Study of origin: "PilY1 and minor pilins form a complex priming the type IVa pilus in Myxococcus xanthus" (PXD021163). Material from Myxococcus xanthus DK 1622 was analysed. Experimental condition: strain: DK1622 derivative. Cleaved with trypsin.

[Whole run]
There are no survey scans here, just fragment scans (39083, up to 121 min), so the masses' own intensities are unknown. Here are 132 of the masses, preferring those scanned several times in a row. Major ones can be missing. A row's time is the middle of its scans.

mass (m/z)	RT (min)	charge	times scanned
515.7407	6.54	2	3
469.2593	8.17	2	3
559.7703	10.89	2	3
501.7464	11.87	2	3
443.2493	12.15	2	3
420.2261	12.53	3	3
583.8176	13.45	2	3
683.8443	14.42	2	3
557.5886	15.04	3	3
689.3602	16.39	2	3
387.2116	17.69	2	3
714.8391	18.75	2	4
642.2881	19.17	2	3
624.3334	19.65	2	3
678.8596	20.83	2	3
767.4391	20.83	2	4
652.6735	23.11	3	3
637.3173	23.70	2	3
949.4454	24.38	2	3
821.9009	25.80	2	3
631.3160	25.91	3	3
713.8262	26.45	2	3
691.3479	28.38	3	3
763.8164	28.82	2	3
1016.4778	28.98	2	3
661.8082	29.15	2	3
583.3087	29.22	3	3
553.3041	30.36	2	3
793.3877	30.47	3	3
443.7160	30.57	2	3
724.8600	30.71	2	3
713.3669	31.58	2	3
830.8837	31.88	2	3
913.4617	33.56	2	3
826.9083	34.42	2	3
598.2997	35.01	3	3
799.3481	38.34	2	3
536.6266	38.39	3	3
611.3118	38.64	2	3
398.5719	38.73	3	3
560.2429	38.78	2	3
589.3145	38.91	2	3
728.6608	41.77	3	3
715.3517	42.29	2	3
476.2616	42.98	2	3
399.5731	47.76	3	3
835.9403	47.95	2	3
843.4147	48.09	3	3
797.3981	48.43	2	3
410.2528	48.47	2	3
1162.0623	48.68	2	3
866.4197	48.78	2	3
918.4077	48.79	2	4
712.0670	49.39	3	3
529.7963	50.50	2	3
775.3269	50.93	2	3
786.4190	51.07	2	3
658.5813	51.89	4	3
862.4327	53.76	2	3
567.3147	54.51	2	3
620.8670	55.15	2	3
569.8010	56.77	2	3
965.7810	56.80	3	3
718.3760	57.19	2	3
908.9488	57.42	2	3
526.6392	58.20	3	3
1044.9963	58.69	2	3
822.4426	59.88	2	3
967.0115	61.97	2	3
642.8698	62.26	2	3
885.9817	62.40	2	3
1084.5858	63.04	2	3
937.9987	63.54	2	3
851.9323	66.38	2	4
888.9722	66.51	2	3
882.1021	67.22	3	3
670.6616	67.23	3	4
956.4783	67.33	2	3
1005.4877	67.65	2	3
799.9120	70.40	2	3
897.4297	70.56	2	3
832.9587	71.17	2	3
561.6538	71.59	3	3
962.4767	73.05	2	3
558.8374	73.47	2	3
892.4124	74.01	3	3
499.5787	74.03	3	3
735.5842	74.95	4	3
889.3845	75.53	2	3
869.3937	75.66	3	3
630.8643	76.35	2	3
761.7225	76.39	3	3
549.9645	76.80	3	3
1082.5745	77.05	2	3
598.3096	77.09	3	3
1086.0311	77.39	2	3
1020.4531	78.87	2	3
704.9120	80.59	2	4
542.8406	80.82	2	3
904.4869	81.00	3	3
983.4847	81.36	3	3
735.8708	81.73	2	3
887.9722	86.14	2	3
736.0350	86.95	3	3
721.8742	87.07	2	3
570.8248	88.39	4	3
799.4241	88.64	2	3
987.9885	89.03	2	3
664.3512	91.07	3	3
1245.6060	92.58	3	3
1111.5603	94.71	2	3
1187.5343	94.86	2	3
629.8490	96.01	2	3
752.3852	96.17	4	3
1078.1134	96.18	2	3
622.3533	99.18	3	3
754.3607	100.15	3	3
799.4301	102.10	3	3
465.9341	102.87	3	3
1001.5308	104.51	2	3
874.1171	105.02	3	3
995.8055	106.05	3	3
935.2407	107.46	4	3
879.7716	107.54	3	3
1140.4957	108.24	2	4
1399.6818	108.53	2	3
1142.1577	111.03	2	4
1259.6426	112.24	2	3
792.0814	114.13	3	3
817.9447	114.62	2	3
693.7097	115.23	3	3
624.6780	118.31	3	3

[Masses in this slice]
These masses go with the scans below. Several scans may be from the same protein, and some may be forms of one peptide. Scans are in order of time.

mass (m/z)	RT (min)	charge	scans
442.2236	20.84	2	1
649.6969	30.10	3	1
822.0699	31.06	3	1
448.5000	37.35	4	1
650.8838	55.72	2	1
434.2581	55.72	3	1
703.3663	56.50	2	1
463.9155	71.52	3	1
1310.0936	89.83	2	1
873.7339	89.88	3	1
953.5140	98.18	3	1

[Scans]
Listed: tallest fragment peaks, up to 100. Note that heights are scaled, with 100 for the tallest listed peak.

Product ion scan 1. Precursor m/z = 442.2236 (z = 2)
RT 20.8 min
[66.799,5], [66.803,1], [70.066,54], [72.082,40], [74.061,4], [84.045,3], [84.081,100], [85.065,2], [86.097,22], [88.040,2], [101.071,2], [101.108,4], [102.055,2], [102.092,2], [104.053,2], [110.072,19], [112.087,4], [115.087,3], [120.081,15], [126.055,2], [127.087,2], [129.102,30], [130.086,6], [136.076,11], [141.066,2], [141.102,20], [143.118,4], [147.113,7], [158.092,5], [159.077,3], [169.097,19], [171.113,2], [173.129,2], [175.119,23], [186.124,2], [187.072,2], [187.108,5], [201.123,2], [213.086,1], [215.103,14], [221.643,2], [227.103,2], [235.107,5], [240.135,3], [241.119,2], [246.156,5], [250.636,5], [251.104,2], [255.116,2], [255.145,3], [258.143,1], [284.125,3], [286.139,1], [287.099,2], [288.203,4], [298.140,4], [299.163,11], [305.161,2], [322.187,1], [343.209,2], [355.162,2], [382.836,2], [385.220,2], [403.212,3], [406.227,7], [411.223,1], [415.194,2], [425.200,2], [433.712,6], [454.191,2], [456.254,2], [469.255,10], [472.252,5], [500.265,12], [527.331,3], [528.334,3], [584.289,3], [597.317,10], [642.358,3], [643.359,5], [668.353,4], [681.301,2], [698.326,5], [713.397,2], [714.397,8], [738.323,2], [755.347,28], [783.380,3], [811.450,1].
Ranking:
1. KGNDFFR [0.99]
Source protein: ATP synthase gamma chain (atpG, Q1CX34)
Assigned peaks: imm(K-NH3) 84.081, imm(D) 88.040, a1 101.108, imm(R-NH3) 112.087, imm(F) 120.081, y1-NH3 158.092, b2-NH3 169.097, y1 175.119, b2 186.124, internal-GND 287.099, y2-NH3 305.161, y2 322.187, b4 415.194, prec-NH3++ 433.712, y3 469.255, y4 584.289, y5-NH3 681.301, y5 698.326, y6-NH3 738.323, y6 755.347
Further peaks fit a co-eluting peptide: APADALAPR, 2+, precursor 441.25. Ions: b3 240.135, y3 343.209, b4 355.162, y5 527.331, y6 642.358, y7 713.397

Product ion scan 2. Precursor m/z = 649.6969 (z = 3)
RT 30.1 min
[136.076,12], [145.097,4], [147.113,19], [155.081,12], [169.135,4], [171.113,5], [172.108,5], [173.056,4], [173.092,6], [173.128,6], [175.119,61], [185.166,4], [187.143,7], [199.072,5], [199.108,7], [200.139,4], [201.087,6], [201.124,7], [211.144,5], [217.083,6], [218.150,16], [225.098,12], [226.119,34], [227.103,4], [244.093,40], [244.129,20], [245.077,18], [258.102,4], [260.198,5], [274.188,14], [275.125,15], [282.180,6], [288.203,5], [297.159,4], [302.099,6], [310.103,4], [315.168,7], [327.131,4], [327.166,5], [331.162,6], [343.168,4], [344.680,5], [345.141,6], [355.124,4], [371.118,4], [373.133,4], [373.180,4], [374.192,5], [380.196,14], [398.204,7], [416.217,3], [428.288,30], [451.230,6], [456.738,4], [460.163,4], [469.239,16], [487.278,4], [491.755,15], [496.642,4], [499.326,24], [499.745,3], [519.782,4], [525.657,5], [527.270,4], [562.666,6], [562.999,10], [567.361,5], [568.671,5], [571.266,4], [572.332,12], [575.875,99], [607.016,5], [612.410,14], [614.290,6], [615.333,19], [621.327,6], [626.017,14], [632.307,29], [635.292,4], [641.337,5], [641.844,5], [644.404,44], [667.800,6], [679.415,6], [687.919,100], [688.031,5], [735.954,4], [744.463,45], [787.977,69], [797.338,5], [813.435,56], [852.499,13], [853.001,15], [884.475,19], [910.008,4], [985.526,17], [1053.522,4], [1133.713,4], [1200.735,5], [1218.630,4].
Ranking:
1. AGDESLSHPLLTARPVKR [0.99]
Source protein: ATP synthase gamma chain (atpG, Q1CX34)
Assigned peaks: internal-TA-CO 145.097, internal-TA-H2O 155.081, internal-GD 173.056, internal-TA 173.092, internal-SL-CO 173.128, y1 175.119, internal-ES-H2O 199.072, internal-SL 201.124, internal-PL 211.144, internal-ES 217.083, internal-SH 225.098, b3 244.093, internal-DE 245.077, internal-GDE 302.099, a4 345.141, b4-H2O 355.124, b4 373.133, b5 460.163, y10-NH3++ 567.361, y15+++ 568.671, y10++ 575.875, y17+++ 626.017, y11++ 644.404, y12++ 687.919, y13-NH3++ 735.954, y13++ 744.463, y14++ 787.977, b8 797.338, y15++ 852.499, y15++ iso1 853.001, y16++ 910.008, y10-NH3 1133.713

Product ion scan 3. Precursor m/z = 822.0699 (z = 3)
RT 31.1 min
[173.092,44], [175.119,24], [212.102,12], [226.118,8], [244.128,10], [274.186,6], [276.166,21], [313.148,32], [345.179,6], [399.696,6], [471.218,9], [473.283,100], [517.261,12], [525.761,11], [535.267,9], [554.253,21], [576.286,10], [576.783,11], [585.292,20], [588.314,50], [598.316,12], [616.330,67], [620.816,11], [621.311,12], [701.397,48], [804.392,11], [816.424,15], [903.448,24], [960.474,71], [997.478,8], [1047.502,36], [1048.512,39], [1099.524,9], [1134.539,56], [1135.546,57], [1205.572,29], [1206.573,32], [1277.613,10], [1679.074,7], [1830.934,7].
Ranking: unidentified

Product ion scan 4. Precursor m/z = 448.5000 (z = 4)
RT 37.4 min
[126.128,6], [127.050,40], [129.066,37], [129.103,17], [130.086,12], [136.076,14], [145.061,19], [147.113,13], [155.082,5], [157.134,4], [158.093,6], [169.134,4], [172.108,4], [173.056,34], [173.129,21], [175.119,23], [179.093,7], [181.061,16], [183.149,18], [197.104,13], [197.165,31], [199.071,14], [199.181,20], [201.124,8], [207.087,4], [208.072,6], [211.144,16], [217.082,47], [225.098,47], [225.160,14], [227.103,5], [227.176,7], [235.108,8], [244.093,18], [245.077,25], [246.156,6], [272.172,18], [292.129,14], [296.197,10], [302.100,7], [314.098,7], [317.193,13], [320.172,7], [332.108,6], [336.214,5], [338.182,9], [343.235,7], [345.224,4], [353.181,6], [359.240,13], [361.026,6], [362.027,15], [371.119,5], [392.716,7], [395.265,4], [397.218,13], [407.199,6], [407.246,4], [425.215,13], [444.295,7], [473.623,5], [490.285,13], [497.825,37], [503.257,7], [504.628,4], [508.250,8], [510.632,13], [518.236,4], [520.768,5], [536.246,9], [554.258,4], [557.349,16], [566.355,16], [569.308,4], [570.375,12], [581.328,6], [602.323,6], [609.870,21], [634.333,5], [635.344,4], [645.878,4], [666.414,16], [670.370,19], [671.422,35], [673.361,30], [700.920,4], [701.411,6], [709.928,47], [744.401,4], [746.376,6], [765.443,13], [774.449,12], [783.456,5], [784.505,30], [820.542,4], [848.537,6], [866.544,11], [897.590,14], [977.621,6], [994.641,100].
Compared with scan 2, this peptide measures about 156.10 Da lighter. The peaks in common include scan 2's b3. Shifted by that mass, divided by the ion's charge: that scan's y10++ to 497.825 (y9++ here), y11++ to 566.355 (y10++ here), y12++ to 609.870 (y11++ here), y13++ to 666.414 (y12++ here), y14++ to 709.928 (y13++ here).
Ranking:
1. AGDESLSHPLLTARPVK [0.99]
Source protein: ATP synthase gamma chain (atpG, Q1CX34)
Assigned peaks: b2 129.066, y1-H2O 129.103, y1-NH3 130.086, y1 147.113, b3 244.093, internal-GDE 302.100, internal-DES-H2O 314.098, internal-LSH-H2O 320.172, internal-DES 332.108, y6++ 336.214, internal-LSH 338.182, y3 343.235, internal-SLSH 425.215, y13+++ 473.623, y9++ 497.825, y10-H2O++ 557.349, y10++ 566.355, y5 570.375, y11++ 609.870, y12++ 666.414, y6 671.422, y13-H2O++ 700.920, y13-NH3++ 701.411, y13++ 709.928, y14-H2O++ 765.443, y14++ 774.449, y7 784.505, y8 897.590, y9-NH3 977.621, y9 994.641

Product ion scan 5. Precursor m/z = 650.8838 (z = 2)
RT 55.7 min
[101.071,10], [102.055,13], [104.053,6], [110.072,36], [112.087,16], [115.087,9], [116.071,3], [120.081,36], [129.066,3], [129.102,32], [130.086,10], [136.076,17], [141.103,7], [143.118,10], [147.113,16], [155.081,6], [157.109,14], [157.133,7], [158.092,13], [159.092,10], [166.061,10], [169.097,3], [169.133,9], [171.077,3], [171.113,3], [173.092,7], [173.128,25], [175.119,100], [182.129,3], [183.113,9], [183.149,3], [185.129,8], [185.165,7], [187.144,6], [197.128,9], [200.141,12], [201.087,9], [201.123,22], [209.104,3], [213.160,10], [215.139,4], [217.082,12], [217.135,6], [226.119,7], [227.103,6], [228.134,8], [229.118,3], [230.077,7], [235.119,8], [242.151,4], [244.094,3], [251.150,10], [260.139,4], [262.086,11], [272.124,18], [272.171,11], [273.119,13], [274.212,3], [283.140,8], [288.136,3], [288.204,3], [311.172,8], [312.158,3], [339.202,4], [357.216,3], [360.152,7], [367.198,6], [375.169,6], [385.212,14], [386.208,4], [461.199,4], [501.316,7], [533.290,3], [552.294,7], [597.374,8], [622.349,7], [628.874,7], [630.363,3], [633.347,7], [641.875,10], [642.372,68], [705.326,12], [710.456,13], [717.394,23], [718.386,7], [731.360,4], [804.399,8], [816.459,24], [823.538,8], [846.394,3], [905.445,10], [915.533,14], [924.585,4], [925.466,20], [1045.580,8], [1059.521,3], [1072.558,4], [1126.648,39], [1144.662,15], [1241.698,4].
Ranking:
1. RVELVLLTSDR [0.99]
Source protein: ATP synthase gamma chain (atpG, Q1CX34)
Assigned peaks: imm(E) 102.055, imm(R-NH3) 112.087, y1-H2O 157.109, y1-NH3 158.092, y1 175.119, y2-NH3 273.119, y3-NH3 360.152, y4-NH3 461.199, b5 597.374, prec-H2O++ 641.875, prec-NH3++ 642.372, b6 710.456, b7 823.538, b8 924.585, y9 1045.580, b10 1126.648, y10 1144.662

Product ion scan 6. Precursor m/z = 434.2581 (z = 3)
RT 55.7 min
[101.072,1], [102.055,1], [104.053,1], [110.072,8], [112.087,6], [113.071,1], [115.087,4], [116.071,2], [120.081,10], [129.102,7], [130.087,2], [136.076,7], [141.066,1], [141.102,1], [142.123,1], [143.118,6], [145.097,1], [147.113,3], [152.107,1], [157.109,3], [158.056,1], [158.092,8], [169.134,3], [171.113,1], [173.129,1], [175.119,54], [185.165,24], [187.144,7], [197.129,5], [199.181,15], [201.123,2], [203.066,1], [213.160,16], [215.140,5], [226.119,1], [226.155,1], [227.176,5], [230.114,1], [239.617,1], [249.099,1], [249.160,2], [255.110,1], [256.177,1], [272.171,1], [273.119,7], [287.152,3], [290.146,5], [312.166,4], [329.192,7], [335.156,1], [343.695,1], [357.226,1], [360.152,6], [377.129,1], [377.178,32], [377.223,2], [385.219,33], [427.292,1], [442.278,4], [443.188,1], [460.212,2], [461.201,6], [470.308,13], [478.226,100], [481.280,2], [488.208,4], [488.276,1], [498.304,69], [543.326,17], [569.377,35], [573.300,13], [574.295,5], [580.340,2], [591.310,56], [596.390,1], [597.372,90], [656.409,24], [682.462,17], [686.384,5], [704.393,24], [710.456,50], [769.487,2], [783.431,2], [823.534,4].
The same neutral mass as scan 5, in a different charge state and at about the same time. Recurring here: that scan's b5, b6, b7 and y1.
Ranking:
1. RVELVLLTSDR [0.99]
Source protein: ATP synthase gamma chain (atpG, Q1CX34)
Assigned peaks: imm(E) 102.055, imm(R-NH3) 112.087, b2-NH3++ 120.081, y1-H2O 157.109, y1-NH3 158.092, y1 175.119, internal-LV-CO 185.165, internal-LT-CO 187.144, internal-LT-H2O 197.129, internal-LL-CO 199.181, internal-SD 203.066, internal-LV 213.160, internal-LT 215.140, internal-LL 227.176, y4++ 239.617, b2 256.177, y2-NH3 273.119, y5-H2O++ 287.152, y2 290.146, y6-H2O++ 343.695, a3 357.226, y3-NH3 360.152, y3 377.178, b3 385.219, internal-VLLT 427.292, y4-H2O 460.212, y4-NH3 461.201, a4 470.308, y4 478.226, b4-NH3 481.280, b4 498.304, a5 569.377, y5-H2O 573.300, b5-NH3 580.340, y5 591.310, b5 597.372, a6 682.462, y6-H2O 686.384, y6 704.393, b6 710.456, b7 823.534

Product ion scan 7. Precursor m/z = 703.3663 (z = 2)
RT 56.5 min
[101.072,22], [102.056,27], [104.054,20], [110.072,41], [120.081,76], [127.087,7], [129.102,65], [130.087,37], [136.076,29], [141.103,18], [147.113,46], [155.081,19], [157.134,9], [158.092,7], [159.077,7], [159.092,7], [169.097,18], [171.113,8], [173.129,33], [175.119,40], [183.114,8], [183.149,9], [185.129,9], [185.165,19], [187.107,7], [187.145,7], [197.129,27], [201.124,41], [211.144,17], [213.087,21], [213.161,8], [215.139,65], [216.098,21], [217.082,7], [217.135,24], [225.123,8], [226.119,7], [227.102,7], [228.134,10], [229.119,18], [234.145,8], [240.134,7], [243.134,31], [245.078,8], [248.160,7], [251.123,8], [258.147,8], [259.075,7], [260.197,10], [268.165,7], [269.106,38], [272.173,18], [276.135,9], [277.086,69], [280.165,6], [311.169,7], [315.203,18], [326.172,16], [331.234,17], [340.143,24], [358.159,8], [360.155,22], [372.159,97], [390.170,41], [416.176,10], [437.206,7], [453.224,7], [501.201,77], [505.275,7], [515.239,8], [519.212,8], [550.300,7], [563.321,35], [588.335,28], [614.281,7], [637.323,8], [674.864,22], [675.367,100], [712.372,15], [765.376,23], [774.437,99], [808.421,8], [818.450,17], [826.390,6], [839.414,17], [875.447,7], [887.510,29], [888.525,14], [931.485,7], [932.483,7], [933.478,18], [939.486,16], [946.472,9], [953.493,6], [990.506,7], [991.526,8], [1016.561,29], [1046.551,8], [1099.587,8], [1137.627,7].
Ranking:
1. ELM(ox)EIVSGAEALK [0.99]
Source protein: ATP synthase gamma chain (atpG, Q1CX34)
Assigned peaks: a1 102.056, imm(M) 104.054, y1-H2O 129.102, y1-NH3 130.087, y1 147.113, a2 215.139, internal-SGA 216.098, b2-H2O 225.123, b2 243.134, y2 260.197, b3-CH4SO 326.172, y3 331.234, b3-H2O 372.159, b3 390.170, b4-H2O 501.201, b4 519.212, y6 588.335, b5-H2O 614.281, y7 675.367, y8 774.437, y10 1016.561

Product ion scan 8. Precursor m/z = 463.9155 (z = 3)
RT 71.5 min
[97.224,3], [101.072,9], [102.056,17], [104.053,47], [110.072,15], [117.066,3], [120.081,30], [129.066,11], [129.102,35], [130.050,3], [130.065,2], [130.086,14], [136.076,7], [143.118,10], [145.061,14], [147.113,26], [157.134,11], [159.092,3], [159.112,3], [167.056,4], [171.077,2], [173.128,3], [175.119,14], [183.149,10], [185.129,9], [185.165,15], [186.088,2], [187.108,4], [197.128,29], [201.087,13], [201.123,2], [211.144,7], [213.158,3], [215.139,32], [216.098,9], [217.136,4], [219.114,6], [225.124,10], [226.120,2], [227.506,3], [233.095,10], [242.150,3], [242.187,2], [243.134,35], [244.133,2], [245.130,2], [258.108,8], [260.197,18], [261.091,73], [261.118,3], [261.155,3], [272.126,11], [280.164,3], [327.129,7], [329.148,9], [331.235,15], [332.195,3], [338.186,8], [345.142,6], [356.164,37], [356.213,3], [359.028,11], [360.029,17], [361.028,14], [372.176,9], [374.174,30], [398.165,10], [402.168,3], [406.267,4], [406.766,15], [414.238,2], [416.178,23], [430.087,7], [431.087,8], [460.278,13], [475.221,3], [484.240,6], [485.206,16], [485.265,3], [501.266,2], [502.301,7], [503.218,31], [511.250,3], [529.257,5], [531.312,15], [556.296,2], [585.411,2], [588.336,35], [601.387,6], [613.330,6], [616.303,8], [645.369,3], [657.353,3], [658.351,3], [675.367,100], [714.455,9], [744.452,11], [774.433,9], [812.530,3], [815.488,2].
Compared with scan 7, the neutral mass is about 15.99 Da lighter. Shared peaks include that scan's b2, y1, y2, y3, y6, y7 and y8. Shifted by that mass: that scan's b3 to 374.174, b4 to 503.218.
Ranking:
1. ELMEIVSGAEALK [0.99]
Source protein: ATP synthase gamma chain (atpG, Q1CX34)
Assigned peaks: internal-GA-CO 101.072, a1 102.056, imm(M) 104.053, internal-SG-CO 117.066, internal-GA 129.066, y1-H2O 129.102, y1-NH3 130.086, internal-SG 145.061, y1 147.113, internal-AL-CO 157.134, internal-VS-CO 159.112, internal-AL 185.129, internal-IV-CO 185.165, internal-VS 187.108, internal-AE 201.087, internal-IV 213.158, a2 215.139, internal-SGA 216.098, internal-LM-CO 217.136, b2-H2O 225.124, internal-ME-CO 233.095, y2-H2O 242.187, b2 243.134, internal-LM 245.130, internal-GAE 258.108, y2 260.197, internal-ME 261.091, internal-AEA 272.126, internal-GAEA 329.148, y3 331.235, y7++ 338.186, internal-SGAE 345.142, b3-H2O 356.164, b3 374.174, y4 460.278, a4 475.221, b4-H2O 485.206, b4 503.218, y5 531.312, y6 588.336, b5 616.303, y7-H2O 657.353, y7 675.367, y8 774.433

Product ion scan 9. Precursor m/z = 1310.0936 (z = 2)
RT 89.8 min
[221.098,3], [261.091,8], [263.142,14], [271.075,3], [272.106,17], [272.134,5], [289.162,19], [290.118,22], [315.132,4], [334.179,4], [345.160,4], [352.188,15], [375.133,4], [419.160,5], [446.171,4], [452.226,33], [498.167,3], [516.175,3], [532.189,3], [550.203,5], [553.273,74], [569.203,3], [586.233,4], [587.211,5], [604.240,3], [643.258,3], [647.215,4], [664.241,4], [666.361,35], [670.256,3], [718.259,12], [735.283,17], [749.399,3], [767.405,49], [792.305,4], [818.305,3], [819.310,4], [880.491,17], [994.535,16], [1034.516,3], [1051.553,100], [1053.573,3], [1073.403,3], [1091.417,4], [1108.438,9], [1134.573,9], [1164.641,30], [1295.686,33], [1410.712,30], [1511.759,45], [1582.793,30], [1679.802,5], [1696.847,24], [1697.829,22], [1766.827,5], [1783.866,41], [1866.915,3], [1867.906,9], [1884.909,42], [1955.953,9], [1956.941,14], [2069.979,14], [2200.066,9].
Ranking:
1. MSAMENATSNATDMIGNLTLTYNR [0.99]
Source protein: ATP synthase gamma chain (atpG, Q1CX34)
Assigned peaks: internal-ME 261.091, b3-H2O 272.106, y2-NH3 272.134, y2 289.162, b3 290.118, internal-ENA 315.132, internal-MEN 375.133, internal-SAME 419.160, internal-AMEN 446.171, y3 452.226, b5-H2O 532.189, b5 550.203, y4 553.273, b6-NH3 647.215, b6 664.241, y5 666.361, b7-NH3 718.259, b7 735.283, y6-H2O 749.399, y6 767.405, b8-NH3 819.310, y7 880.491, y8 994.535, y9-NH3 1034.516, y9 1051.553, b11-NH3 1091.417, b11 1108.438, y10 1164.641, y11 1295.686, y12 1410.712, y13 1511.759, y14 1582.793, y15-NH3 1679.802, y15 1696.847, y16-NH3 1766.827, y16 1783.866, y17-H2O 1866.915, y17-NH3 1867.906, y17 1884.909, y18 1955.953, y18 iso1 1956.941, y19 2069.979

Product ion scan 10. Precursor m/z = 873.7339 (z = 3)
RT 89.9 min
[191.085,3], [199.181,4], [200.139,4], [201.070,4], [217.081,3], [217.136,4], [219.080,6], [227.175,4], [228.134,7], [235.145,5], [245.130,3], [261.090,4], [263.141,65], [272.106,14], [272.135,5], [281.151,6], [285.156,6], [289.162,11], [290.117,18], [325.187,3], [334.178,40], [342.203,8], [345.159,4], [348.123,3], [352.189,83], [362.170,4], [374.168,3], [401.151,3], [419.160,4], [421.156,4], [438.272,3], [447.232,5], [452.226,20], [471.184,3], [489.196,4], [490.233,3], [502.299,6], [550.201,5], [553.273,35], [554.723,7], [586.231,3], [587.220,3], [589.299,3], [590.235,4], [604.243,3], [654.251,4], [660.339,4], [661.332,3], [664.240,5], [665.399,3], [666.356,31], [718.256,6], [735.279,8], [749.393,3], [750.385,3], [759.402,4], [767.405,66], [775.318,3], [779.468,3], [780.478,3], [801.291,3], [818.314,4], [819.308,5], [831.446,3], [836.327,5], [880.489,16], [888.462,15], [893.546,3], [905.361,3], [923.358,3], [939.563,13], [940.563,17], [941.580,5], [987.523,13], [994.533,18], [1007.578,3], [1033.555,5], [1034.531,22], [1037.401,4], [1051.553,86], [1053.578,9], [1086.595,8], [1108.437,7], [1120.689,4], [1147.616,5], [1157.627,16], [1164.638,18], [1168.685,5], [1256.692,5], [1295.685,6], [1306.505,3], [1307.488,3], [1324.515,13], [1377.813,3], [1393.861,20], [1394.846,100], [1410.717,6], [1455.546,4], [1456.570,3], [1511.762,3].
Same neutral mass as scan 9, in a different charge state and at about the same time. The peaks in common include scan 9's y6, y7, y8, y9, y10, y11, y12 and y13.
Ranking:
1. MSAMENATSNATDMIGNLTLTYNR [0.99]
Source protein: ATP synthase gamma chain (atpG, Q1CX34)
Assigned peaks: a2 191.085, internal-NL-CO 200.139, b2-H2O 201.070, internal-TD 217.081, internal-MI-CO 217.136, b2 219.080, internal-NL 228.134, internal-MI 245.130, internal-ME 261.090, b3-H2O 272.106, y2-NH3 272.135, internal-IGN 285.156, y2 289.162, b3 290.117, internal-TDM 348.123, internal-NATS 374.168, internal-SAME 419.160, b4 421.156, y3 452.226, b5 550.201, y4 553.273, b6 664.240, y5 666.356, b7-NH3 718.256, b7 735.279, y6-H2O 749.393, y6-NH3 750.385, y6 767.405, b8-H2O 818.314, b8-NH3 819.308, b8 836.327, y7 880.489, b9 923.358, y8 994.533, y9-NH3 1034.531, b10 1037.401, y9 1051.553, b11 1108.437, y10-NH3 1147.616, y10 1164.638, y11 1295.685, b13-H2O 1306.505, b13-NH3 1307.488, b13 1324.515, y12 1410.717, b14 1455.546, y13 1511.762
Further peaks fit a co-eluting peptide: FDVQVAVVGAVVDASNR, 2+, precursor 873.46. Ions: b3 362.170, y4 447.232, b4 490.233, b5 589.299, b6 660.339, b7 759.402, y10 987.523, y11 1086.595, y12 1157.627, y13 1256.692

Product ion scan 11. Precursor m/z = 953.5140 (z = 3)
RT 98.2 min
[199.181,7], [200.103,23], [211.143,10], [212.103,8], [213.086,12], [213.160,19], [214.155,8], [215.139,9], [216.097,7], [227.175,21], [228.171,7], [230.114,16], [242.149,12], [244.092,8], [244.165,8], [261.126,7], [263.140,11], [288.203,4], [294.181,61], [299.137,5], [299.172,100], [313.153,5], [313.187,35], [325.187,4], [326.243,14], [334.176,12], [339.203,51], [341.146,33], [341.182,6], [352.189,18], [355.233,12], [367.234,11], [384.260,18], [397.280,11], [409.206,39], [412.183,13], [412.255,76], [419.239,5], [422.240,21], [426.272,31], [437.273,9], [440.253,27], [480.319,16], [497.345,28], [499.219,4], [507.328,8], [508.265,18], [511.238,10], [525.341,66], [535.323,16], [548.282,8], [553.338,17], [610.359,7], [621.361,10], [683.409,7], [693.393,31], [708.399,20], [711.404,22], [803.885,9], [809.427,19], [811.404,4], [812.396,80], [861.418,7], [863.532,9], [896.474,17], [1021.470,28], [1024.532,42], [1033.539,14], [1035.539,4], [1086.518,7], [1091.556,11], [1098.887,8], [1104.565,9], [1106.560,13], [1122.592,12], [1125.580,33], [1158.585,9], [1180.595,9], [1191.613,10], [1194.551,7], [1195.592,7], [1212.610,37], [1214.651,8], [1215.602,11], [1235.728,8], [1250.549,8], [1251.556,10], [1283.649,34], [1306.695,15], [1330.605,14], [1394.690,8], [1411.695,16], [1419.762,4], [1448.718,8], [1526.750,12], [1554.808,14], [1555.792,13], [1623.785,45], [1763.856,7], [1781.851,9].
Ranking:
1. VAQLLPLQTLGTPDQASTAGSTSLVDFK [0.99]
Source protein: ATP synthase gamma chain (atpG, Q1CX34)
Assigned peaks: internal-LL-CO 199.181, internal-AQ 200.103, internal-LP 211.143, internal-QT-H2O 212.103, internal-PD 213.086, internal-LV 213.160, internal-QL-CO 214.155, internal-TL 215.139, internal-AGS 216.097, internal-LL 227.175, internal-QT 230.114, internal-QL 242.149, internal-DQ 244.092, y2 294.181, b3 299.172, internal-AQL 313.187, internal-PLQ 339.203, internal-PDQ 341.146, internal-QLL 355.233, a4 384.260, y3 409.206, internal-PDQA 412.183, b4 412.255, internal-AQLL 426.272, internal-PLQT 440.253, a5 497.345, b5-H2O 507.328, b5 525.341, internal-PLQTL 553.338, internal-PLQTLG 610.359, y5 621.361, y6 708.399, y16-NH3++ 803.885, y16++ 812.396, b8 863.532, y8 896.474, y10 1024.532, y11 1125.580, y23-H2O++ 1158.585, y12-NH3 1195.592, y12 1212.610, b12 1235.728, y13 1283.649, y14-NH3 1394.690, y14 1411.695, y15 1526.750, y16 1623.785, y18-H2O 1763.856, y18 1781.851

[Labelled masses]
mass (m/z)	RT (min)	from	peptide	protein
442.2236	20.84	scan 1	KGNDFFR	atpG
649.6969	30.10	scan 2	AGDESLSHPLLTARPVKR	atpG
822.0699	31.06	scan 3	unknown	-
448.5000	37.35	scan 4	AGDESLSHPLLTARPVK	atpG
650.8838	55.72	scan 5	RVELVLLTSDR	atpG
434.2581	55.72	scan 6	RVELVLLTSDR	atpG
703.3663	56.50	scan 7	ELM(ox)EIVSGAEALK	atpG
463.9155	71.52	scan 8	ELMEIVSGAEALK	atpG
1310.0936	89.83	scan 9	MSAMENATSNATDMIGNLTLTYNR	atpG
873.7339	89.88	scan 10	MSAMENATSNATDMIGNLTLTYNR	atpG
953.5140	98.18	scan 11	VAQLLPLQTLGTPDQASTAGSTSLVDFK	atpG

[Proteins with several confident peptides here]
- Scans 1, 2, 4, 5, 6, 7, 8, 9, 10 and 11: 7 peptides of ATP synthase gamma chain (atpG, Q1CX34). These scans cover residues 60-87, 122-128, 186-213, 250-273 and 282-294 of its 294 residues.